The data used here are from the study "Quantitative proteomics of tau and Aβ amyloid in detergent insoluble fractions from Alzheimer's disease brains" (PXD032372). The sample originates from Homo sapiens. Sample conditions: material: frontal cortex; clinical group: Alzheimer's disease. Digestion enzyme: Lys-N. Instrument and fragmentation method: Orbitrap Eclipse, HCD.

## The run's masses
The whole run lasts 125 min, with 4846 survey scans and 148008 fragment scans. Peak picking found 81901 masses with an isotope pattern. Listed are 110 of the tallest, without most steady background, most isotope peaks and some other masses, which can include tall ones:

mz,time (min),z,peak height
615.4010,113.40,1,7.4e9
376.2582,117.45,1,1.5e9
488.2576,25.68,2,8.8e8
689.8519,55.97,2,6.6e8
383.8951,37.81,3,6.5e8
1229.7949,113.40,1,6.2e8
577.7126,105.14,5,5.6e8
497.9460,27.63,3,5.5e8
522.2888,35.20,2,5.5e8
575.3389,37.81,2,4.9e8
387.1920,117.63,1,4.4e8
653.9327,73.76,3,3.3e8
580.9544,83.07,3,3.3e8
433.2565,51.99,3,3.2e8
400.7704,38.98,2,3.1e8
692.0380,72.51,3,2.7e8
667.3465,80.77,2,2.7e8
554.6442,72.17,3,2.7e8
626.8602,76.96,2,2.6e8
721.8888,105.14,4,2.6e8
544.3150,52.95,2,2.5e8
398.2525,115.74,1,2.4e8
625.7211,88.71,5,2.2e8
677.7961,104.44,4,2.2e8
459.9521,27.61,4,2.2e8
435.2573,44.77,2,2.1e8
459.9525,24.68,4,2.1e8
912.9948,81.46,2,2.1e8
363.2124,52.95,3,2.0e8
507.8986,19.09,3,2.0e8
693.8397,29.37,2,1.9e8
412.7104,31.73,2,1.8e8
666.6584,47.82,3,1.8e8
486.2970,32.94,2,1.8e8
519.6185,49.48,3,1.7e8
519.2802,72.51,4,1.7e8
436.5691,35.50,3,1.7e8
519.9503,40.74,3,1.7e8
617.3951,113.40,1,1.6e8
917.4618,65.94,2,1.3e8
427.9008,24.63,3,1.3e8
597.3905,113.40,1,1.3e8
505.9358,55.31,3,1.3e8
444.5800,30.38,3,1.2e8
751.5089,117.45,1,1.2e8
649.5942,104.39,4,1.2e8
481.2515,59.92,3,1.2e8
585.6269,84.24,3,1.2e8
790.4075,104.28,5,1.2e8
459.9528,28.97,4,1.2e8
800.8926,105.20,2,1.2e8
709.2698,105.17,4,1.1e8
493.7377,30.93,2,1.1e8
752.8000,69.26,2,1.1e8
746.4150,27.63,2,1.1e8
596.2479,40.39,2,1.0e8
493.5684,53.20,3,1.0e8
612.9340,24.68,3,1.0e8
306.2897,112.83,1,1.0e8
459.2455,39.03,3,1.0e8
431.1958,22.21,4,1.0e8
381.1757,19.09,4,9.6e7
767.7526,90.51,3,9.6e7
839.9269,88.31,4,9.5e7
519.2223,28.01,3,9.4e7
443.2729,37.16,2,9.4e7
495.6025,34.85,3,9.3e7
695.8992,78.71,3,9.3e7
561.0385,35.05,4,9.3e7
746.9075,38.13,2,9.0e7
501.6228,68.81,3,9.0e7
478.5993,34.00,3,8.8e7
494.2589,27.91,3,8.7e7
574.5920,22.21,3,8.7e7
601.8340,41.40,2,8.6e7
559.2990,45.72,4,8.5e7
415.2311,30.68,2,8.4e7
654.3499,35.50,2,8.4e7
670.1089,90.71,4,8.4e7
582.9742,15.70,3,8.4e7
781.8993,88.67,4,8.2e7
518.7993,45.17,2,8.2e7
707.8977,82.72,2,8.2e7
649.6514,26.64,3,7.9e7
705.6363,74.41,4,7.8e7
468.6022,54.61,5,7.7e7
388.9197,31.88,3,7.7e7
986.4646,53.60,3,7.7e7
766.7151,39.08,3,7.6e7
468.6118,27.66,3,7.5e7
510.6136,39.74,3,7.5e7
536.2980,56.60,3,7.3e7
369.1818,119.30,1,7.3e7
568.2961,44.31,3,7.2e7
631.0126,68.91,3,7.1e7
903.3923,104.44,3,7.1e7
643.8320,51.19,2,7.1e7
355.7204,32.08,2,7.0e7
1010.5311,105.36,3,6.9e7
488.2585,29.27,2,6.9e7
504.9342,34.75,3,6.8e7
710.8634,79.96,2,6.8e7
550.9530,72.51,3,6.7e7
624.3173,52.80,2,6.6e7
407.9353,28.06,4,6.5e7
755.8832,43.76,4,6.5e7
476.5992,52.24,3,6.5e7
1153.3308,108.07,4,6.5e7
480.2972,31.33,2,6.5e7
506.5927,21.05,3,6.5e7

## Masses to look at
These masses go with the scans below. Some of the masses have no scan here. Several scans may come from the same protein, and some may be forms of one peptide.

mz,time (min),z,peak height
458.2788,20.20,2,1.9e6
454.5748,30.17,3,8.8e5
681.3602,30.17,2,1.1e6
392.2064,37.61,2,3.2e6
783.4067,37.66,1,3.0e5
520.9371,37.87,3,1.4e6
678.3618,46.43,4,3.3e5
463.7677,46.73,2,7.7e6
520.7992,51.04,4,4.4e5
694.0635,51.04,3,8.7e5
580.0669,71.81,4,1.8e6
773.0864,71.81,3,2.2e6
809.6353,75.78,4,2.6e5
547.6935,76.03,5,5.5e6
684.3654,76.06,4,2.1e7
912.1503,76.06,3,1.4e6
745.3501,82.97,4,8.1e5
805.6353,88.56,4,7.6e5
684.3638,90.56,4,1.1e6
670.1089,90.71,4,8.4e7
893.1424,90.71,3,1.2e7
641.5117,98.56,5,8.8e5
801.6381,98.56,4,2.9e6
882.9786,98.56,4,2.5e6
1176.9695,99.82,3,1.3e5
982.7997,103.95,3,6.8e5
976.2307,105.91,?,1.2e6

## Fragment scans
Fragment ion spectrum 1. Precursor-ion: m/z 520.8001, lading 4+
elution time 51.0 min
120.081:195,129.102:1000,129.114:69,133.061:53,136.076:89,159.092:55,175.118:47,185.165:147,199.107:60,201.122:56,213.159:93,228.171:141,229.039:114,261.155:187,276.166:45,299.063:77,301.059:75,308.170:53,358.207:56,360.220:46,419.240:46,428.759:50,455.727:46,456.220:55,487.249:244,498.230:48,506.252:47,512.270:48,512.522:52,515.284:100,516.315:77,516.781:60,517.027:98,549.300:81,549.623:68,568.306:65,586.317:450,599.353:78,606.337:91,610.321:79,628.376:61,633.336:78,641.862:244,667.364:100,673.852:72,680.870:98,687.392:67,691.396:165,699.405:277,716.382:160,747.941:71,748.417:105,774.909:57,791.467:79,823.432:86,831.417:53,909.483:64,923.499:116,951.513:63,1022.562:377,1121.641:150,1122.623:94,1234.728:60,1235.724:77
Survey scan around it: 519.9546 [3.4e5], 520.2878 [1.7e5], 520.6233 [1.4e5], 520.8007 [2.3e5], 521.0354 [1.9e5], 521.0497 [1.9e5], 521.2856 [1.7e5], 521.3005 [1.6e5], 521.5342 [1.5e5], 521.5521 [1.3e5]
Matched peaks: {"133.061": "y1 +N", "261.155": "y2 +K", "360.220": "y3 +V", "606.337": "y10^2", "641.862": "y11^2 +A", "691.396": "y12^2 +V", "747.941": "y13^2 +I", "487.249": "b5", "586.317": "b6 +V", "699.405": "b7 +I", "633.336": "y11-NH3^2", "568.306": "b6-H2O", "129.114": "immonium R"}
Rank 1: KAESAVIVANPREEIIVKN
Probability: 90%
From: Reticulon-4 (RTN4, Q9NQC3)

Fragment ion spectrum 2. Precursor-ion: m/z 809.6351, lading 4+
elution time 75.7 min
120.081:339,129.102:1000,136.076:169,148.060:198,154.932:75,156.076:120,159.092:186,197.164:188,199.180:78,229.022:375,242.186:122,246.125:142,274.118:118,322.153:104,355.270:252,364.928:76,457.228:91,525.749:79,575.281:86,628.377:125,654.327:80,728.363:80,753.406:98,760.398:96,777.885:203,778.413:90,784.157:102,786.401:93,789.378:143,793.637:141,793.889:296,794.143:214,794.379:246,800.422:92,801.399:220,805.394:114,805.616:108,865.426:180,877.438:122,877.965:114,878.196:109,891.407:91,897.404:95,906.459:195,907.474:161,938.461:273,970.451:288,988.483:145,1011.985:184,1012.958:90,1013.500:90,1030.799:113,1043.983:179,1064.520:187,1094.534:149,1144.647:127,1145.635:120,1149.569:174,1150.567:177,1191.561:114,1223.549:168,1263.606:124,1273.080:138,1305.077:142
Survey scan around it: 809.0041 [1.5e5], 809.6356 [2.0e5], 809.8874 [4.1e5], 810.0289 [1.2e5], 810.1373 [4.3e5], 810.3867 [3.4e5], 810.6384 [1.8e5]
Matched peaks: {"148.060": "y1 +E", "970.451": "y17^2", "1043.983": "y18^2 +F", "242.186": "b2 +KL", "355.270": "b3 +I", "628.377": "b5 +SW", "575.281": "b9^2", "1150.567": "b19^2", "1011.985": "y18-CH4SO^2", "793.637": "prec-CH4SO^4", "120.081": "immonium F", "136.076": "immonium Y", "159.092": "immonium W", "793.889": "prec-CH4SO^4 iso1", "794.143": "prec-CH4SO^4 iso2"}
Rank 1: KLISWYDNEFGYSNRVVDLM(+15.99)AHM(+15.99)ASKE
Probability: 90%
From: Glyceraldehyde-3-phosphate dehydrogenase (GAPDH, P04406)

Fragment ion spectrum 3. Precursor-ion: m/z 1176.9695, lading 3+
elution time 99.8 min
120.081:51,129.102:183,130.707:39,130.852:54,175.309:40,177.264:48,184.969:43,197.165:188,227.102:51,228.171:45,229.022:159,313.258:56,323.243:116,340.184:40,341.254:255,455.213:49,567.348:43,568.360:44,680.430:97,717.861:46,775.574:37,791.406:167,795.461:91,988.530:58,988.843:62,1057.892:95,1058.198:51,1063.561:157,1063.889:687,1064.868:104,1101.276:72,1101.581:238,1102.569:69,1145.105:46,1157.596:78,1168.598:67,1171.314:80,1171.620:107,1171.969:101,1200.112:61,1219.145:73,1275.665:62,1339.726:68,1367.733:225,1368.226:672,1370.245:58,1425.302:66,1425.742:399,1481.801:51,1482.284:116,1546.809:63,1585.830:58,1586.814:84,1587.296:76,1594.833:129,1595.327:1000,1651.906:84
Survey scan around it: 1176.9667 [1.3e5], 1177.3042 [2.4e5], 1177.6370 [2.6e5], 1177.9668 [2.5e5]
Matched peaks: {"791.406": "y6", "1367.733": "y25^2", "1481.801": "y27^2 +LN(+0.98)", "1594.833": "y29^2 +PE", "228.171": "b2 +KV", "341.254": "b3 +I", "567.348": "b5 +PE", "680.430": "b6 +L", "795.461": "b7 +N(+0.98)", "1585.830": "y29-H2O^2", "323.243": "b3-H2O", "313.258": "a3", "1171.314": "prec-NH3^3", "120.081": "immonium F", "1368.226": "y25^2 iso1"}
Rank 1: KVIPELN(+0.98)GKLTGMAFRVPTANVSVVDLTC(+57.02)RLE
Probability: 35%
Other contenders: KVIPELNGKLTGMAFRVPTAN(+0.98)VSVVDLTC(+57.02)RLE (20%)
The fragments leave the site open.
From: Glyceraldehyde-3-phosphate dehydrogenase (GAPDH, P04406), if the peptide is right

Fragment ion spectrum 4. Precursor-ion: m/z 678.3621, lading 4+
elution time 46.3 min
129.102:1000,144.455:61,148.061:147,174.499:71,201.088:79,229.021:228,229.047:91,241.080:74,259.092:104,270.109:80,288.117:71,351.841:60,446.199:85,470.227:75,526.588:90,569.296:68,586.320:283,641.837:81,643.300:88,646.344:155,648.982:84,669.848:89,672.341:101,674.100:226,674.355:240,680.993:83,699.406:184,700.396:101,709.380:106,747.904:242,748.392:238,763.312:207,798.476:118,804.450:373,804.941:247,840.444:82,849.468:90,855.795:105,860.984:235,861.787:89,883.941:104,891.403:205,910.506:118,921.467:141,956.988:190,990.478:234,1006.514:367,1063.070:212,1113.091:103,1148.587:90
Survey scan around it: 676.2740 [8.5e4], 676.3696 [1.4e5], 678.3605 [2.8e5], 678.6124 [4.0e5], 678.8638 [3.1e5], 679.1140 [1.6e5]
Against scan 1, the neutral mass is about 630.25 Da heavier. The peaks in common include that scan's b6 and b7. Moved by the same mass, divided by the ion's charge: scan 1's y1 to 763.312 (y6 here), y2 to 891.403 (y7 here), y3 to 990.478 (y8 here), y10^2 to 921.467 (y15^2 here), y11^2 to 956.988 (y16^2 here).
Matched peaks: {"148.061": "y1 +E", "763.312": "y6", "891.403": "y7 +K", "446.199": "y7^2", "990.478": "y8 +V", "921.467": "y15^2", "956.988": "y16^2 +A", "1006.514": "y17^2 +V", "1063.070": "y18^2 +I", "646.344": "y23^4", "586.320": "b6", "699.406": "b7 +I", "798.476": "b8 +V", "747.904": "b14^2", "804.450": "b15^2 +I", "860.984": "b16^2 +I", "910.506": "b17^2 +V", "259.092": "y2-H2O", "470.227": "b5-NH3", "569.296": "b6-NH3", "674.100": "prec-NH3^4", "201.088": "AE internal", "270.109": "AES-H2O internal", "288.117": "AES internal", "674.355": "prec-NH3^4 iso1"}
Rank 1: KAESAVIVANPREEIIVKNKDEEE
Probability: 90%
From: Reticulon-4 (RTN4, Q9NQC3)

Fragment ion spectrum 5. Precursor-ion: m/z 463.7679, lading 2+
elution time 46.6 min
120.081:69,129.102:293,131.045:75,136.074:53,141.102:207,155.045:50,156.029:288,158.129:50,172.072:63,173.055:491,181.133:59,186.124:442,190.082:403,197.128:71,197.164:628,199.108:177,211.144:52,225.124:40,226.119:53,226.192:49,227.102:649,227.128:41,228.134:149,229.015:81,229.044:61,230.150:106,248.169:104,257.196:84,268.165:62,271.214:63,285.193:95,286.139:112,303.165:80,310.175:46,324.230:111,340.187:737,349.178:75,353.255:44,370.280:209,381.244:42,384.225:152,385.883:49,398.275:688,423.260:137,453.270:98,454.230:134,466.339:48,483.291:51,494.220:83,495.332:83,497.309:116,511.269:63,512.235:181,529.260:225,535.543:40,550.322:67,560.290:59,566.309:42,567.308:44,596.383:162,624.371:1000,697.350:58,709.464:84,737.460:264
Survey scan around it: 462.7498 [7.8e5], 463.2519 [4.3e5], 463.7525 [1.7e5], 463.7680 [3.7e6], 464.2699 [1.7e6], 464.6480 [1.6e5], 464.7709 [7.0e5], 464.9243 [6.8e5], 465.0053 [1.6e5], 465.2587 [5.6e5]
Matched peaks: {"190.082": "y2 +NG", "303.165": "y3 +L", "529.260": "y5 +PE", "186.124": "b2 +GK", "285.193": "b3 +V", "398.275": "b4 +I", "495.332": "b5 +P", "248.169": "b5^2", "624.371": "b6 +E", "737.460": "b7 +L", "172.072": "y2-H2O", "173.055": "y2-NH3", "286.139": "y3-NH3", "512.235": "y5-NH3", "268.165": "b3-NH3", "381.244": "b4-NH3", "158.129": "a2", "257.196": "a3", "370.280": "a4", "709.464": "a7", "199.108": "PE-CO internal", "211.144": "IP internal", "227.102": "PE internal", "228.134": "LN internal", "340.187": "IPE internal", "453.270": "IPEL internal", "454.230": "PELN internal"}
Rank 1: GKVIPELNG
Probability: 80%
Other contenders: (+57.02)-KVIPELNG (10%)
Different peptides fit this precursor.

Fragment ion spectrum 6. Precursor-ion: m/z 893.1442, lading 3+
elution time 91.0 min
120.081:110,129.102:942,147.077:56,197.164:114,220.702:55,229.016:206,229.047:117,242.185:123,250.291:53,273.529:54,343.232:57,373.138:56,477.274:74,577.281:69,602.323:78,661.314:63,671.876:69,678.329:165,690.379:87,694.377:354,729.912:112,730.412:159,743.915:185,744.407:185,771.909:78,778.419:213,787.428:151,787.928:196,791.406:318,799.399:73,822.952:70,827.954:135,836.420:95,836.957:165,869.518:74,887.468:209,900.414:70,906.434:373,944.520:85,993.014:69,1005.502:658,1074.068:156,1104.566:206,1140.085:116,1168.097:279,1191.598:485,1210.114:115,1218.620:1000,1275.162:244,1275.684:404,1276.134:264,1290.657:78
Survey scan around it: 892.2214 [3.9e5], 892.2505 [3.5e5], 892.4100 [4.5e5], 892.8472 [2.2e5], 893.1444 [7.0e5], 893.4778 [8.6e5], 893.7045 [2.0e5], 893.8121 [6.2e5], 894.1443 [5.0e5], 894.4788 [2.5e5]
Matched peaks: {"577.281": "y4", "678.329": "y5 +T", "791.406": "y6 +L", "906.434": "y7 +D", "1005.502": "y8 +V", "1104.566": "y9 +V", "1191.598": "y10 +S", "1290.657": "y11 +V", "1074.068": "y19^2", "1168.097": "y21^2 +GM", "1218.620": "y22^2 +T", "1275.162": "y23^2 +L", "242.185": "b2 +KL", "343.232": "b3 +T", "602.323": "b6 +GMA", "694.377": "b13^2", "743.915": "b14^2 +V", "787.428": "b15^2 +S", "836.957": "b16^2 +V", "1210.114": "y22-NH3^2", "778.419": "b15-H2O^2", "827.954": "b16-H2O^2", "887.468": "prec-NH3^3", "120.081": "immonium F", "787.928": "b15^2 iso1"}
Rank 1: KLTGMAFRVPTANVSVVDLTC(+57.02)RLE
Probability: 99%
From: Glyceraldehyde-3-phosphate dehydrogenase (GAPDH, P04406)

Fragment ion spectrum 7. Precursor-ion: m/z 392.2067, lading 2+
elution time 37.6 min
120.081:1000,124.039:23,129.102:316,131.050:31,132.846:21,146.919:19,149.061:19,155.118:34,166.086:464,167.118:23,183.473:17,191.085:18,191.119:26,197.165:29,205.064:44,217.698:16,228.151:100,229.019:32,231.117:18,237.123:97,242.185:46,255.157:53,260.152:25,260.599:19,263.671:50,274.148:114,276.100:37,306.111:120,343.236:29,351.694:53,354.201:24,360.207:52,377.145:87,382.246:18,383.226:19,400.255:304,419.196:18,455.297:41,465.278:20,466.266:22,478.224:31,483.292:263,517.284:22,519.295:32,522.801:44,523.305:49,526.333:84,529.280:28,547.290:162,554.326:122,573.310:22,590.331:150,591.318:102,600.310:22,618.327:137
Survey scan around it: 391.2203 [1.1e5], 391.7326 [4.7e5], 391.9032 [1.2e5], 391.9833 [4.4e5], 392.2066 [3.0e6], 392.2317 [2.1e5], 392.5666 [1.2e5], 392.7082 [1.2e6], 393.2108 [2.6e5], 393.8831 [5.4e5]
Matched peaks: {"166.086": "y1 +F", "237.123": "y2 +A", "242.185": "b2 +KL", "343.236": "b3 +T", "400.255": "b4 +G", "547.290": "b5 +M(+15.99)", "274.148": "b5^2", "618.327": "b6 +A", "382.246": "b4-H2O", "383.226": "b4-NH3", "483.292": "b5-CH4SO", "529.280": "b5-H2O", "554.326": "b6-CH4SO", "519.295": "a5", "590.331": "a6", "360.207": "prec-CH4SO^2", "205.064": "GM(+15.99) internal", "276.100": "GM(+15.99)A internal", "306.111": "TGM(+15.99) internal", "419.196": "LTGM(+15.99) internal", "120.081": "immonium F"}
Rank 1: KLTGM(+15.99)AF
Probability: 99%
From: Glyceraldehyde-3-phosphate dehydrogenase (GAPDH, P04406) (or a close relative)

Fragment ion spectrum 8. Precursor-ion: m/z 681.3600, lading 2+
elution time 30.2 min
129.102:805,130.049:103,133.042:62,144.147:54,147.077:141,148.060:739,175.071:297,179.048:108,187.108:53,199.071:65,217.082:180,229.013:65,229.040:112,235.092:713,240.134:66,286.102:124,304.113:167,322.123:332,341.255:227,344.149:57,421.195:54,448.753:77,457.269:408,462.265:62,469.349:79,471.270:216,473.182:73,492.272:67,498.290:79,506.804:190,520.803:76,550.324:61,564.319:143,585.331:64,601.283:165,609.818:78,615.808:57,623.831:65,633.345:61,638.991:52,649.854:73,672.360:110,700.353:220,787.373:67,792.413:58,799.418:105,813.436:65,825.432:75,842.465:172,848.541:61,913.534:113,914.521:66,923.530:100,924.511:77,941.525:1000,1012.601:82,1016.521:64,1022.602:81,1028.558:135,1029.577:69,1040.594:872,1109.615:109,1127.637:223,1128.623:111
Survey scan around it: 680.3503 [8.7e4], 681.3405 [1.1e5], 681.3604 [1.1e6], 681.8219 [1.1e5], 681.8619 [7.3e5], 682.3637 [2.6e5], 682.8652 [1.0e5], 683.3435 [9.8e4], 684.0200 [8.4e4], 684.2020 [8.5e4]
Matched peaks: {"148.060": "y1 +E", "235.092": "y2 +S", "322.123": "y3 +S", "421.195": "y4 +V", "341.255": "b3 +KLV", "469.349": "b4 +K", "842.465": "b7 +EDE", "941.525": "b8 +V", "471.270": "b8^2", "1040.594": "b9 +V", "520.803": "b9^2", "1127.637": "b10 +S", "564.319": "b10^2", "130.049": "y1-H2O", "217.082": "y2-H2O", "304.113": "y3-H2O", "825.432": "b7-NH3", "923.530": "b8-H2O", "924.511": "b8-NH3", "462.265": "b8-H2O^2", "1022.602": "b9-H2O", "1109.615": "b10-H2O", "913.534": "a8", "1012.601": "a9", "672.360": "prec-H2O^2", "147.077": "SS-CO internal", "175.071": "SS internal", "187.108": "VS internal"}
Rank 1: KLVKEDEVVSSE
Probability: 99%
From: Reticulon-4 (RTN4, Q9NQC3)

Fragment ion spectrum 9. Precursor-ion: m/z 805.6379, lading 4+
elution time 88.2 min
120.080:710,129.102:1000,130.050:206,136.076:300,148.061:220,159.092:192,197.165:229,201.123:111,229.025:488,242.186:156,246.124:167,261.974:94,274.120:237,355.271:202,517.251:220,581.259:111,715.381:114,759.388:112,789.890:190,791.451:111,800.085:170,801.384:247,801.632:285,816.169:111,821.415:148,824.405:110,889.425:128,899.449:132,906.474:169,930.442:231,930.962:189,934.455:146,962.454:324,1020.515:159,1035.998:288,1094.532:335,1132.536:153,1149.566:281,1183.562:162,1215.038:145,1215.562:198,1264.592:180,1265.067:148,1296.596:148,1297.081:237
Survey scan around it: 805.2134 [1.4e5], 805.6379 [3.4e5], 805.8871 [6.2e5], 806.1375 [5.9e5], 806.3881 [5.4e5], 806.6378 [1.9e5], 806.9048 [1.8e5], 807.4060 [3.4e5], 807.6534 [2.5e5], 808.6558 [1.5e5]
Compared with scan 2, this peptide measures about 15.99 Da lighter. Shared peaks include that scan's b2, b3 and y1. Moved by the same mass, divided by the ion's charge: scan 2's y17^2 to 962.454, y18^2 to 1035.998.
Matched peaks: {"148.061": "y1 +E", "581.259": "y5", "517.251": "y9^2", "962.454": "y17^2", "1035.998": "y18^2 +F", "1215.038": "y21^2 +DNE", "1296.596": "y22^2 +Y", "242.186": "b2 +KL", "355.271": "b3 +I", "791.451": "b6 +SWY", "906.474": "b7 +D", "1020.515": "b8 +N", "1149.566": "b9 +E", "130.050": "y1-H2O", "1132.536": "b9-NH3", "801.384": "prec-NH3^4", "201.123": "IS internal", "246.124": "SW-CO internal", "274.120": "SW internal", "120.080": "immonium F", "136.076": "immonium Y", "159.092": "immonium W", "801.632": "prec-NH3^4 iso1"}
Rank 1: KLISWYDNEFGYSNRVVDLMAHM(+15.99)ASKE
Probability: 80%
Other contenders: KLISWYDNEFGYSNRVVDLM(+15.99)AHMASKE (10%)
The fragments leave the site open.
From: Glyceraldehyde-3-phosphate dehydrogenase (GAPDH, P04406)

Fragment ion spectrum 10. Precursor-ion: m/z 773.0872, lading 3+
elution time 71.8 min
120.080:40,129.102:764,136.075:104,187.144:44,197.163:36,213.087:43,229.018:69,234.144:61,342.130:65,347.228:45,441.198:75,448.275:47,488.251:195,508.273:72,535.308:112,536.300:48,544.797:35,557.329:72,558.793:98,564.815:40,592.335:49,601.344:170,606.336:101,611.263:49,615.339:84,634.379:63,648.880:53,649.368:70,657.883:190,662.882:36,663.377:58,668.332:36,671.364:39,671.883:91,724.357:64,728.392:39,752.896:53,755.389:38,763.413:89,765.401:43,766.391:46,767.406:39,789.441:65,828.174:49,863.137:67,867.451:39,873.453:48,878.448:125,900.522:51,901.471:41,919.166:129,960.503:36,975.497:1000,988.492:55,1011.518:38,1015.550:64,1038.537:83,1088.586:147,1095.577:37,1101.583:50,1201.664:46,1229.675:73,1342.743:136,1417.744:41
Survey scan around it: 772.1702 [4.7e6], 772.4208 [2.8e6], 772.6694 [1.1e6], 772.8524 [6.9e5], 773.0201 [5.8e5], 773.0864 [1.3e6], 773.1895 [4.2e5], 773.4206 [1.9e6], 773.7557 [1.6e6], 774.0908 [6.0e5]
Matched peaks: {"234.144": "y2 +SK", "347.228": "y3 +L", "448.275": "y4 +T", "535.308": "y5 +S", "634.379": "y6 +V", "763.413": "y7 +E", "878.448": "y8 +D", "975.497": "y9 +P", "488.251": "y9^2", "1088.586": "y10 +L", "544.797": "y10^2", "1201.664": "y11 +L", "601.344": "y11^2", "1417.744": "y13 +DT", "1038.537": "y19^2", "557.329": "b5", "671.364": "b6 +N", "900.522": "b8 +TK", "1015.550": "b9 +D", "508.273": "b9^2", "558.793": "b10^2 +T", "1229.675": "b11 +L", "615.339": "b11^2", "1342.743": "b12 +L", "671.883": "b12^2", "129.102": "y1-H2O", "592.335": "y11-H2O^2", "755.389": "b7-NH3", "606.336": "b11-H2O^2", "662.882": "b12-H2O^2", "663.377": "b12-NH3^2", "767.406": "prec-NH3^3", "213.087": "PD internal", "342.130": "PDE internal", "441.198": "PDEV internal"}
Rank 1: KLSLDNTKDTLLPDEVSTLSK
Probability: 99%
From: Reticulon-4 (RTN4, Q9NQC3)

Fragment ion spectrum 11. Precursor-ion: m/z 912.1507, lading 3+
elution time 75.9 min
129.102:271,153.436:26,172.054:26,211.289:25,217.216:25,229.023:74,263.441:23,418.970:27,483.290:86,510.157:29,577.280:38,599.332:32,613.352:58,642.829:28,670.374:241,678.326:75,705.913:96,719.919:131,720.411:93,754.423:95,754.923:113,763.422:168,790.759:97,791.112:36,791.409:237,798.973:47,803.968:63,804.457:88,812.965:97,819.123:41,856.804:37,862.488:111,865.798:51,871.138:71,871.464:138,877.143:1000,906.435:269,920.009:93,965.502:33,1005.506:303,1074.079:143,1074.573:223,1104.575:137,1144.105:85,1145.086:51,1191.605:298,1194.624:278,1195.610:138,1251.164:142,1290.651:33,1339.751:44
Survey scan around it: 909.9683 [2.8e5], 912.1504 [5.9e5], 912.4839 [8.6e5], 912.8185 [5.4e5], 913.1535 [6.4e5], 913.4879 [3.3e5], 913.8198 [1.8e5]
Against scan 6, this peptide measures about 57.02 Da heavier. Shared peaks include scan 6's y4, y5, y6, y7, y8, y9, y10 and y19^2.
Matched peaks: {"577.280": "y4", "678.326": "y5 +T", "791.409": "y6 +L", "906.435": "y7 +D", "1005.506": "y8 +V", "1104.575": "y9 +V", "1191.605": "y10 +S", "1074.079": "y19^2", "763.422": "b15-H2O^2", "1074.573": "y19^2 iso1"}
Rank 1: GKLTGMAFRVPTANVSVVDLTC(+57.02)RLE
Probability: 90%
From: Glyceraldehyde-3-phosphate dehydrogenase (GAPDH, P04406)

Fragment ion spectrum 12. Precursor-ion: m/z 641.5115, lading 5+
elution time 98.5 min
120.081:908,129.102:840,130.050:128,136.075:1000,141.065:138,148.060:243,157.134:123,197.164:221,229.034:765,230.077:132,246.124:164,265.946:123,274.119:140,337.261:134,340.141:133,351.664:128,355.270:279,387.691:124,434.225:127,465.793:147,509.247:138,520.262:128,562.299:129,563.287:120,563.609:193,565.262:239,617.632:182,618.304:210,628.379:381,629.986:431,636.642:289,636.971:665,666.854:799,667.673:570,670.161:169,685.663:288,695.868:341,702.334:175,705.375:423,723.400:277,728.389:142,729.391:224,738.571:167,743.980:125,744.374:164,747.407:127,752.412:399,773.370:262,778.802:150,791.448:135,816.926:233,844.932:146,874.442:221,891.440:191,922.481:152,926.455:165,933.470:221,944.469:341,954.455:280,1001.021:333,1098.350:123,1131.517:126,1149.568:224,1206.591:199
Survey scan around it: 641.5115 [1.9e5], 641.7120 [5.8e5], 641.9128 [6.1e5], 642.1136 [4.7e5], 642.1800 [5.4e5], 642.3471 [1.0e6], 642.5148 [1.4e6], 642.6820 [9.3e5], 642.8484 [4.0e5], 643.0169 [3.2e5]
Compared with scan 2, the neutral mass is about 31.99 Da lighter. The peaks in common include that scan's b3, b5 and y1. Shifted by that mass, divided by the ion's charge: scan 2's y17^2 to 954.455.
Matched peaks: {"148.060": "y1 +E", "434.225": "y4 +ASK", "565.262": "y5 +M", "702.334": "y6 +H", "351.664": "y6^2", "773.370": "y7 +A", "509.247": "y9^2 +LM", "563.287": "y15^3", "617.632": "y16^3 +Y", "954.455": "y17^2 +G", "636.642": "y17^3", "685.663": "y18^3 +F", "355.270": "b3 +KLI", "628.379": "b5 +SW", "791.448": "b6 +Y", "1149.568": "b9 +DNE", "130.050": "y1-H2O", "337.261": "b3-H2O", "340.141": "MAH internal", "120.081": "immonium F", "136.075": "immonium Y"}
Rank 1: KLISWYDNEFGYSNRVVDLMAHMASKE
Probability: 99%
From: Glyceraldehyde-3-phosphate dehydrogenase (GAPDH, P04406)

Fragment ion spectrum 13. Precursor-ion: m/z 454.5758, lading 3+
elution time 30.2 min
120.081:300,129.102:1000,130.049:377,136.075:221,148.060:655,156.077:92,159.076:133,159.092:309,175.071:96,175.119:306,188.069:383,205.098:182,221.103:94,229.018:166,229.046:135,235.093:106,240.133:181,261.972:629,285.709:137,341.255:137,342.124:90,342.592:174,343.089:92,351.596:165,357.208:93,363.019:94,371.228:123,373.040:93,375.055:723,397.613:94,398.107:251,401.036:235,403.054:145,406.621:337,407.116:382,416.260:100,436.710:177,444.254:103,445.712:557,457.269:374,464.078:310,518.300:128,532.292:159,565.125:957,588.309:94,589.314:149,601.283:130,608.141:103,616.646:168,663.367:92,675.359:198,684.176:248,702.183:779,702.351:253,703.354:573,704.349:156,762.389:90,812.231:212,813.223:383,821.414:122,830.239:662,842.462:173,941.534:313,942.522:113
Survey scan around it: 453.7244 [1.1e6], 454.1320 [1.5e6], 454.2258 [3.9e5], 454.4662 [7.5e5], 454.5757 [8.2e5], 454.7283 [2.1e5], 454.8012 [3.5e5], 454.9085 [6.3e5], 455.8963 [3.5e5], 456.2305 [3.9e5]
The same neutral mass as scan 8, in a different charge state and at about the same time. The peaks in common include scan 8's b3, b7, b8, y1 and y2.
Matched peaks: {"148.060": "y1 +E", "235.093": "y2 +S", "341.255": "b3 +KLV", "842.462": "b7", "941.534": "b8 +V", "130.049": "y1-H2O"}
Rank 1: KLVKEDEVVSSE
Probability: 90%
From: Reticulon-4 (RTN4, Q9NQC3)

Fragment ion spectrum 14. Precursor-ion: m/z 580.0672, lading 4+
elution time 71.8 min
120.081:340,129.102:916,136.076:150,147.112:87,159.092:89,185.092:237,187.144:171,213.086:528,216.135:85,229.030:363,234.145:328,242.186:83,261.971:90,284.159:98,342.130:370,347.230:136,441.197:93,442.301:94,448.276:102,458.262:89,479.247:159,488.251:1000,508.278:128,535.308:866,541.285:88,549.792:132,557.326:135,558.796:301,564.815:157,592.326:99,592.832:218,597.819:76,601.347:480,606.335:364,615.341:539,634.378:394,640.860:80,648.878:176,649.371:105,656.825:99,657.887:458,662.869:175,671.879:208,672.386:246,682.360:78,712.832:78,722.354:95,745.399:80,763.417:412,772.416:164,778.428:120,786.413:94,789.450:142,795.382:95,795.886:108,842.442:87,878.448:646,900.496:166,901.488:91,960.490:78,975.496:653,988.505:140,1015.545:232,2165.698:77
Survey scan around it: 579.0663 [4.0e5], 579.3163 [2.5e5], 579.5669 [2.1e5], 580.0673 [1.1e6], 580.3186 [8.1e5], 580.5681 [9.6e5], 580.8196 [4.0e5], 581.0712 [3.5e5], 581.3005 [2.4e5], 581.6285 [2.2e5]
Same neutral mass as scan 10, at another charge and at about the same time. Shared peaks include scan 10's y3, y4, y5, y6, y7, y8, y9 and y9^2.
Matched peaks: {"147.112": "y1 +K", "234.145": "y2 +S", "347.230": "y3 +L", "448.276": "y4 +T", "535.308": "y5 +S", "634.378": "y6 +V", "763.417": "y7 +E", "878.448": "y8 +D", "975.496": "y9 +P", "488.251": "y9^2", "242.186": "b2 +KL", "442.301": "b4 +SL", "557.326": "b5 +D", "772.416": "b7 +NT", "1015.545": "b9 +KD", "508.278": "b9^2", "558.796": "b10^2 +T", "615.341": "b11^2 +L", "671.879": "b12^2 +L", "842.442": "b15^2 +PDE", "129.102": "y1-H2O", "216.135": "y2-H2O", "745.399": "y7-H2O", "479.247": "y9-H2O^2", "592.326": "y11-H2O^2", "592.832": "y11-NH3^2", "549.792": "b10-H2O^2", "606.335": "b11-H2O^2", "662.869": "b12-H2O^2", "185.092": "PD-CO internal", "213.086": "PD internal", "342.130": "PDE internal", "441.197": "PDEV internal", "458.262": "KDTL internal", "672.386": "b12^2 iso1"}
Rank 1: KLSLDNTKDTLLPDEVSTLSK
Probability: 99%
From: Reticulon-4 (RTN4, Q9NQC3)

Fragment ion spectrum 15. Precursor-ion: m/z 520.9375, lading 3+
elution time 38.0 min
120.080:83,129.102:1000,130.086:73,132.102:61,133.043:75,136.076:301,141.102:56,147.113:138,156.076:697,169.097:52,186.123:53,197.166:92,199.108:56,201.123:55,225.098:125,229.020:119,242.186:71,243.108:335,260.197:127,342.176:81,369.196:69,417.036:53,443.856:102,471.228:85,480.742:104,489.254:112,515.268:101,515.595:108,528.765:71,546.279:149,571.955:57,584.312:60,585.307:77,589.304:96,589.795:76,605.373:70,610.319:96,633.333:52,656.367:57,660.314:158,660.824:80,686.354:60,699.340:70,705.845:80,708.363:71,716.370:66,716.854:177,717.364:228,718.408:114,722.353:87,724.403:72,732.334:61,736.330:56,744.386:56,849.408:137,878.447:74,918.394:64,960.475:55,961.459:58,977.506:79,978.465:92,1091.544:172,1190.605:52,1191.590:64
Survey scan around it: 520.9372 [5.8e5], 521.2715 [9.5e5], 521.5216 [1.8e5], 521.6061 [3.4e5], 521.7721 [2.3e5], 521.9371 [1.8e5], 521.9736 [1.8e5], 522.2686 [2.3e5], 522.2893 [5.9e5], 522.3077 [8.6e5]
Matched peaks: {"156.076": "y1 +H", "243.108": "y2 +S", "342.176": "y3 +V", "584.312": "y5 +LE", "699.340": "y6 +D", "660.314": "y11^2", "716.854": "y12^2 +L", "242.186": "b2 +KL", "977.506": "b8", "489.254": "b8^2", "610.319": "b10^2 +LE", "225.098": "y2-H2O", "960.475": "b8-NH3", "480.742": "b8-NH3^2", "515.268": "prec-NH3^3", "136.076": "immonium Y"}
Rank 1: KLAREYTDLEVSH
Probability: 99%
From: Reticulon-4 (RTN4, Q9NQC3)

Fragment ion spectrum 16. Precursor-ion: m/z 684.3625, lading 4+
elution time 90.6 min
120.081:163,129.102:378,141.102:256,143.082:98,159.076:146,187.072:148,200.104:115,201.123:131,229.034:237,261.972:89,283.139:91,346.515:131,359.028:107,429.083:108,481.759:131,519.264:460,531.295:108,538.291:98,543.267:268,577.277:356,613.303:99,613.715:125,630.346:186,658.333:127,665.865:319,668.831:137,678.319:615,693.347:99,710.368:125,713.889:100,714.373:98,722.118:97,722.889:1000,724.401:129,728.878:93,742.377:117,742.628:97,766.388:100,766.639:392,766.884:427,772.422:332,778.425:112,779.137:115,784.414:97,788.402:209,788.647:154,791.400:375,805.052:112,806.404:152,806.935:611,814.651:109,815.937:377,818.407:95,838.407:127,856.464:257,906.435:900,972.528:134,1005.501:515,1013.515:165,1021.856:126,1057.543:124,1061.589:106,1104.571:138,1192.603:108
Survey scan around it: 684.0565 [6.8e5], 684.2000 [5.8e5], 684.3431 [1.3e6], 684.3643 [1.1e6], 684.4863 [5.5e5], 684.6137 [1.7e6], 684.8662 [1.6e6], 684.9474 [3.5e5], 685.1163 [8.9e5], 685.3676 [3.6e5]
Matched peaks: {"577.277": "y4", "678.319": "y5 +T", "791.400": "y6 +L", "906.435": "y7 +D", "1005.501": "y8 +V", "1104.571": "y9 +V", "481.759": "b9^2", "1061.589": "b10 +V", "531.295": "b10^2", "630.346": "b12^2 +PT", "665.865": "b13^2 +A", "722.889": "b14^2 +N", "772.422": "b15^2 +V", "815.937": "b16^2 +S", "972.528": "b19^2 +VVD", "141.102": "b3-H2O^2", "788.402": "b8-H2O", "713.889": "b14-H2O^2", "714.373": "b14-NH3^2", "806.935": "b16-H2O^2", "856.464": "b17-H2O^2", "159.076": "TG internal", "120.081": "immonium F"}
Rank 1: GKLTGMAFRVPTANVSVVDLTC(+57.02)RLE
Probability: 25%
Other contenders: KLTGM(+57.02)AFRVPTANVSVVDLTC(+57.02)RLE (15%)
From: Glyceraldehyde-3-phosphate dehydrogenase (GAPDH, P04406), if the peptide is right

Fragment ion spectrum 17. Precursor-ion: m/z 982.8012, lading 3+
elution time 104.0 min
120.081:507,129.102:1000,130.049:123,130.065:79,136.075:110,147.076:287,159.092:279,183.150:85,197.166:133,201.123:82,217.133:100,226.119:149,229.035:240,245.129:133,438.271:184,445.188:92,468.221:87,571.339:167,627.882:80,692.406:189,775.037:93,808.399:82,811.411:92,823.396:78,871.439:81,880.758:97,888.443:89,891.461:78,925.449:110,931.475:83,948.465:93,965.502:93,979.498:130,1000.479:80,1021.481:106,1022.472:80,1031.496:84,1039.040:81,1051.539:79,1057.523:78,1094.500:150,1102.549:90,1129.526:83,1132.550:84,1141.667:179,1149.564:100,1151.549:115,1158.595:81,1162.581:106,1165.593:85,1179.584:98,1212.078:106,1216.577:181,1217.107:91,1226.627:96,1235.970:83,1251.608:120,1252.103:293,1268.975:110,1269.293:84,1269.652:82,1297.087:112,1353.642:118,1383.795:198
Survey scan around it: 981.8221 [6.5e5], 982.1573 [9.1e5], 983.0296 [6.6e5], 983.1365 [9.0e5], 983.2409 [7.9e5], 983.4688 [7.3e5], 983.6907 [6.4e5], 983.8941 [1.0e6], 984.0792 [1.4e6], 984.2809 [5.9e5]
Matched peaks: {"445.188": "y4", "1149.564": "b9", "1353.642": "b11 +FG", "1251.608": "b21^2", "1132.550": "b9-NH3", "120.081": "immonium F", "136.075": "immonium Y", "159.092": "immonium W", "1252.103": "b21^2 iso1"}
Rank 1: KLISWYDNEFGYSNRVVDLMAHMAS
Probability: 60%
From: Glyceraldehyde-3-phosphate dehydrogenase (GAPDH, P04406), if the peptide is right

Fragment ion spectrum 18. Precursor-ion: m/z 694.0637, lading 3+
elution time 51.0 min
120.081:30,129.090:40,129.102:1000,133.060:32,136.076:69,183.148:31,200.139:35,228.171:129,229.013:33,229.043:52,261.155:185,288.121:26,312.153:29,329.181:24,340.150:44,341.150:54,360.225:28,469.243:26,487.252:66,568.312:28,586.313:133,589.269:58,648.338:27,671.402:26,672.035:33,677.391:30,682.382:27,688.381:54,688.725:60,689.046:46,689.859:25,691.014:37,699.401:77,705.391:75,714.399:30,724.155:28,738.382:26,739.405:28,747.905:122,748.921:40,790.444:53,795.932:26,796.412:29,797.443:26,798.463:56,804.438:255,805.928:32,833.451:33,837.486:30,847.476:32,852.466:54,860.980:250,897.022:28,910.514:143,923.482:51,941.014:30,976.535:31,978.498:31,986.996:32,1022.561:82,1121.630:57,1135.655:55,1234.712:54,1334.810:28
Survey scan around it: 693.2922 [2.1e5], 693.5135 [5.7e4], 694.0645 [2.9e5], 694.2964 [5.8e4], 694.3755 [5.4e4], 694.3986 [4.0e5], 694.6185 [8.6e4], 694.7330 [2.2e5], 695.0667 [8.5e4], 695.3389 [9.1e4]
The same neutral mass as scan 1, in a different charge state and at about the same time. Shared peaks include that scan's b5, b6, b7, y1, y2 and y3.
Matched peaks: {"133.060": "y1 +N", "261.155": "y2 +K", "360.225": "y3 +V", "941.014": "y17^2", "976.535": "y18^2 +A", "200.139": "b2 +KA", "329.181": "b3 +E", "487.252": "b5 +SA", "586.313": "b6 +V", "699.401": "b7 +I", "798.463": "b8 +V", "747.905": "b14^2", "804.438": "b15^2 +I", "860.980": "b16^2 +I", "910.514": "b17^2 +V", "312.153": "b3-NH3", "469.243": "b5-H2O", "568.312": "b6-H2O", "682.382": "b7-NH3", "852.466": "b9-NH3", "795.932": "b15-NH3^2", "671.402": "a7", "688.381": "prec-NH3^3"}
Rank 1: KAESAVIVANPREEIIVKN
Probability: 99%
From: Reticulon-4 (RTN4, Q9NQC3)

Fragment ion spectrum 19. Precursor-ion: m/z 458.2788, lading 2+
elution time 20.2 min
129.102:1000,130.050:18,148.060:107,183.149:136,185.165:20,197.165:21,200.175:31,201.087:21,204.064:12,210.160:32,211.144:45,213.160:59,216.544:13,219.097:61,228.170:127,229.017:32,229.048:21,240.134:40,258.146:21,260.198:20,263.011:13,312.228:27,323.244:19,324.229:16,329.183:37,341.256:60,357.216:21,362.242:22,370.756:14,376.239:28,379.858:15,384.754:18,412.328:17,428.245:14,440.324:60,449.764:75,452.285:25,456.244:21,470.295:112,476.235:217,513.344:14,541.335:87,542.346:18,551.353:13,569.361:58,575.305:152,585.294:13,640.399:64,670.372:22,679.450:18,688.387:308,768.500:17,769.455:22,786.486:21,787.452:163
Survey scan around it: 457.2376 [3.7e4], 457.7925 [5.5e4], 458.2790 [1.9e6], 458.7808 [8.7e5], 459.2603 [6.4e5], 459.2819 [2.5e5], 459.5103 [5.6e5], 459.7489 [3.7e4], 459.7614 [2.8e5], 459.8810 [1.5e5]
Matched peaks: {"148.060": "y1 +E", "219.097": "y2 +A", "476.235": "y4 +KE", "575.305": "y5 +V", "688.387": "y6 +L", "787.452": "y7 +V", "228.170": "b2 +KV", "341.256": "b3 +L", "440.324": "b4 +V", "768.500": "b7 +KEA", "384.754": "b7^2", "130.050": "y1-H2O", "201.087": "y2-H2O", "670.372": "y6-H2O", "769.455": "y7-H2O", "210.160": "b2-H2O", "211.144": "b2-NH3", "323.244": "b3-H2O", "324.229": "b3-NH3", "679.450": "b6-H2O", "376.239": "b7-NH3^2", "200.175": "a2", "412.328": "a4", "449.764": "prec-NH3^2", "185.165": "VL-CO internal", "213.160": "VL internal", "240.134": "KE-H2O internal", "258.146": "KE internal", "312.228": "VLV internal", "329.183": "KEA internal", "357.216": "VKE internal", "470.295": "LVKE internal"}
Rank 1: KVLVKEAE
Probability: 98%
From: Reticulon-4 (RTN4, Q9NQC3)

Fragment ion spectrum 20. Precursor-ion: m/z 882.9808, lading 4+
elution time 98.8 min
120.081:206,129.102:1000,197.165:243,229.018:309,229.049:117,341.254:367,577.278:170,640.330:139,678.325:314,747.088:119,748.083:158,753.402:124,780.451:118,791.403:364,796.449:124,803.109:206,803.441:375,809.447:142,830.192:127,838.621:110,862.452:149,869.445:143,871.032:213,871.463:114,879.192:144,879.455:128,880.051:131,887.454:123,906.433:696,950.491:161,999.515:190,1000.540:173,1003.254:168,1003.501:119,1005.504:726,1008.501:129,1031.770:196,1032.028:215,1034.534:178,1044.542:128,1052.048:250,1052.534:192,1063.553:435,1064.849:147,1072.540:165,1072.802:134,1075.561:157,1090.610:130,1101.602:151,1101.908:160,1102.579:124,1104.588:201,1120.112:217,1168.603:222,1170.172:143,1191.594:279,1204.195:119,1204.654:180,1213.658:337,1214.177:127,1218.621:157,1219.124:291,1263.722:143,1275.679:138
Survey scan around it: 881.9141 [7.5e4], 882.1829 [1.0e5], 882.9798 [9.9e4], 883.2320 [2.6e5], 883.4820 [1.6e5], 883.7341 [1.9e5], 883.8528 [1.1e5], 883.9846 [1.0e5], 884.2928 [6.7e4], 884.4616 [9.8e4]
Against scan 11, this peptide measures about 794.46 Da heavier. Recurring here: that scan's y4, y5, y6, y7, y8, y9 and y10.
Matched peaks: {"577.278": "y4", "678.325": "y5 +T", "791.403": "y6 +L", "906.433": "y7 +D", "1005.504": "y8 +V", "1104.588": "y9 +V", "1191.594": "y10 +S", "1218.621": "y22^2", "950.491": "y26^3", "1063.553": "y29^3 +PEL", "341.254": "b3 +KVI", "1120.112": "b21^2", "747.088": "b21^3", "1204.654": "b23-NH3^2", "640.330": "PELN(+0.98)GK internal", "120.081": "immonium F", "1219.124": "y22^2 iso1"}
Rank 1: KVIPELN(+0.98)GKLTGMAFRVPTANVSVVDLTC(+57.02)RLE
Probability: 50%
Other contenders: KVIPELNGKLTGMAFRVPTANVSVVDLTC(+57.02)RLE as its M+1 isotope (15%); KVIPELNGKLTGMAFRVPTAN(+0.98)VSVVDLTC(+57.02)RLE (15%)
From: Glyceraldehyde-3-phosphate dehydrogenase (GAPDH, P04406)

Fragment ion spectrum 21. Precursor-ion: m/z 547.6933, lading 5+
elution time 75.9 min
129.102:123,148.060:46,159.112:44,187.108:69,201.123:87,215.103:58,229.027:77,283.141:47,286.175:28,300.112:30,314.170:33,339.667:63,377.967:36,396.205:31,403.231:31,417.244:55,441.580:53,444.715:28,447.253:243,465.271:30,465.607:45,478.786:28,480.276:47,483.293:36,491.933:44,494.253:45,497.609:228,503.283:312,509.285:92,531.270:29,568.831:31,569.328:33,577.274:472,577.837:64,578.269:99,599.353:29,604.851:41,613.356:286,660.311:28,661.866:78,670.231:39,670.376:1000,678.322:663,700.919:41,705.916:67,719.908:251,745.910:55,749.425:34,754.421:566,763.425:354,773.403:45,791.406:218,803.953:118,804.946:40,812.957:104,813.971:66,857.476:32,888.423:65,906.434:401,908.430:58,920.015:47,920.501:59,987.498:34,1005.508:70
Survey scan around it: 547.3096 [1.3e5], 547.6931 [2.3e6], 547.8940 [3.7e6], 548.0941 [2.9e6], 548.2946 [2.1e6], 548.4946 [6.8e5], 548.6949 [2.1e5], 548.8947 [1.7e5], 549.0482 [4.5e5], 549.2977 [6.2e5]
Same neutral mass as scan 11, at another charge and at about the same time. The peaks in common include scan 11's y4, y5, y6, y7 and y8.
Matched peaks: {"148.060": "y1 +E", "417.244": "y3 +RL", "577.274": "y4 +C(+57.02)", "678.322": "y5 +T", "339.667": "y5^2", "791.406": "y6 +L", "396.205": "y6^2", "906.434": "y7 +D", "1005.508": "y8 +V", "773.403": "b22^3", "660.311": "y5-H2O", "888.423": "y7-H2O", "444.715": "y7-H2O^2", "987.498": "y8-H2O", "494.253": "y8-H2O^2", "763.425": "b15-H2O^2", "286.175": "VSV internal", "314.170": "VVD internal", "531.270": "LTC(+57.02)R internal"}
Rank 1: GKLTGMAFRVPTANVSVVDLTC(+57.02)RLE
Probability: 90%
From: Glyceraldehyde-3-phosphate dehydrogenase (GAPDH, P04406)

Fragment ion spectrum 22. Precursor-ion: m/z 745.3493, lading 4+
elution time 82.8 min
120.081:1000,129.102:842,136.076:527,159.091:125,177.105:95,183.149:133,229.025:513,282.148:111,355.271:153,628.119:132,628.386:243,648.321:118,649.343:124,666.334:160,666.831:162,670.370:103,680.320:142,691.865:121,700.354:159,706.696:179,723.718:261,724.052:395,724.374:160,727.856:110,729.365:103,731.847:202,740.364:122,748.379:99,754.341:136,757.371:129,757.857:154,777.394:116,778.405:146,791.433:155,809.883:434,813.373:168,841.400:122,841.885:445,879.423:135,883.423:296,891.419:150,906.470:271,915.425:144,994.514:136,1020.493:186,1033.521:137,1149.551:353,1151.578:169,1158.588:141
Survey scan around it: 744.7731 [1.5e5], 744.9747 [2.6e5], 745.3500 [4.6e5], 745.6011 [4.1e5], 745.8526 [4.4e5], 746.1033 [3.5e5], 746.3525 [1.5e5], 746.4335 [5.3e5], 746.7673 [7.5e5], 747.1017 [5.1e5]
Relative to scan 2, this peptide measures about 257.14 Da lighter. Shared peaks include scan 2's b3 and b5. Shifted by that mass, divided by the ion's charge: that scan's y17^2 to 841.885 (y15^2 here), y18^2 to 915.425 (y16^2 here).
Matched peaks: {"731.847": "y13^2", "813.373": "y14^2 +Y", "841.885": "y15^2 +G", "915.425": "y16^2 +F", "355.271": "b3 +KLI", "628.386": "b5 +SW", "791.433": "b6 +Y", "906.470": "b7 +D", "1149.551": "b9 +NE", "809.883": "y15-CH4SO^2", "883.423": "y16-CH4SO^2", "120.081": "immonium F", "136.076": "immonium Y", "159.091": "immonium W"}
Rank 1: KLISWYDNEFGYSNRVVDLM(+15.99)AHM(+15.99)AS
Probability: 90%
From: Glyceraldehyde-3-phosphate dehydrogenase (GAPDH, P04406)

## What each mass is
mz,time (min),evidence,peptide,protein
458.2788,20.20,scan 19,KVLVKEAE,RTN4
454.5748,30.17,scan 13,KLVKEDEVVSSE,RTN4
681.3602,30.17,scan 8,KLVKEDEVVSSE,RTN4
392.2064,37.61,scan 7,KLTGM(+15.99)AF,GAPDH (or a close relative)
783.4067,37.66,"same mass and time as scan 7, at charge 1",KLTGM(+15.99)AF,GAPDH (or a close relative)
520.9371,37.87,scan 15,KLAREYTDLEVSH,RTN4
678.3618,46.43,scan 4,KAESAVIVANPREEIIVKNKDEEE,RTN4
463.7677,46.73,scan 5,GKVIPELNG (uncertain),-
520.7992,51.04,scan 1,KAESAVIVANPREEIIVKN,RTN4
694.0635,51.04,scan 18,KAESAVIVANPREEIIVKN,RTN4
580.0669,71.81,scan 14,KLSLDNTKDTLLPDEVSTLSK,RTN4
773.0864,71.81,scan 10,KLSLDNTKDTLLPDEVSTLSK,RTN4
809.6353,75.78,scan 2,KLISWYDNEFGYSNRVVDLM(+15.99)AHM(+15.99)ASKE,GAPDH
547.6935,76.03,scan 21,GKLTGMAFRVPTANVSVVDLTC(+57.02)RLE,GAPDH
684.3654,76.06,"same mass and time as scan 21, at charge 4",GKLTGMAFRVPTANVSVVDLTC(+57.02)RLE,GAPDH
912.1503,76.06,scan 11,GKLTGMAFRVPTANVSVVDLTC(+57.02)RLE,GAPDH
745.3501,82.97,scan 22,KLISWYDNEFGYSNRVVDLM(+15.99)AHM(+15.99)AS,GAPDH
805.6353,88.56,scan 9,KLISWYDNEFGYSNRVVDLMAHM(+15.99)ASKE (site uncertain),GAPDH
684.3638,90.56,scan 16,GKLTGMAFRVPTANVSVVDLTC(+57.02)RLE (only a guess),"GAPDH, if the peptide is right"
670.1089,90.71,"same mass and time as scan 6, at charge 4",KLTGMAFRVPTANVSVVDLTC(+57.02)RLE,GAPDH
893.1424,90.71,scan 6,KLTGMAFRVPTANVSVVDLTC(+57.02)RLE,GAPDH
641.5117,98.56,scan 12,KLISWYDNEFGYSNRVVDLMAHMASKE,GAPDH
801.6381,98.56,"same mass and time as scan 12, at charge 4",KLISWYDNEFGYSNRVVDLMAHMASKE,GAPDH
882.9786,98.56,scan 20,KVIPELN(+0.98)GKLTGMAFRVPTANVSVVDLTC(+57.02)RLE (modification uncertain),GAPDH
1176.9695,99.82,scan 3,KVIPELN(+0.98)GKLTGMAFRVPTANVSVVDLTC(+57.02)RLE (only a guess),"GAPDH, if the peptide is right"
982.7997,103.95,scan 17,KLISWYDNEFGYSNRVVDLMAHMAS (uncertain),"GAPDH, if the peptide is right"
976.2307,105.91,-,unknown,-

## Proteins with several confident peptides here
- Scans 1, 4, 8, 10, 13, 14, 15, 18 and 19: 6 peptides of Reticulon-4 (RTN4, Q9NQC3). These scans cover residues 309-332, 352-363, 804-824, 884-896 and 971-978 of its 1192 residues.
- Scans 2, 6, 7, 9, 11, 12, 20, 21 and 22: 6 peptides of Glyceraldehyde-3-phosphate dehydrogenase (GAPDH, P04406). These scans cover residues 219-250 and 309-335 of its 335 residues. 1 of the peptides could also come from a close relative. Scans 3, 16 and 17 may belong here too.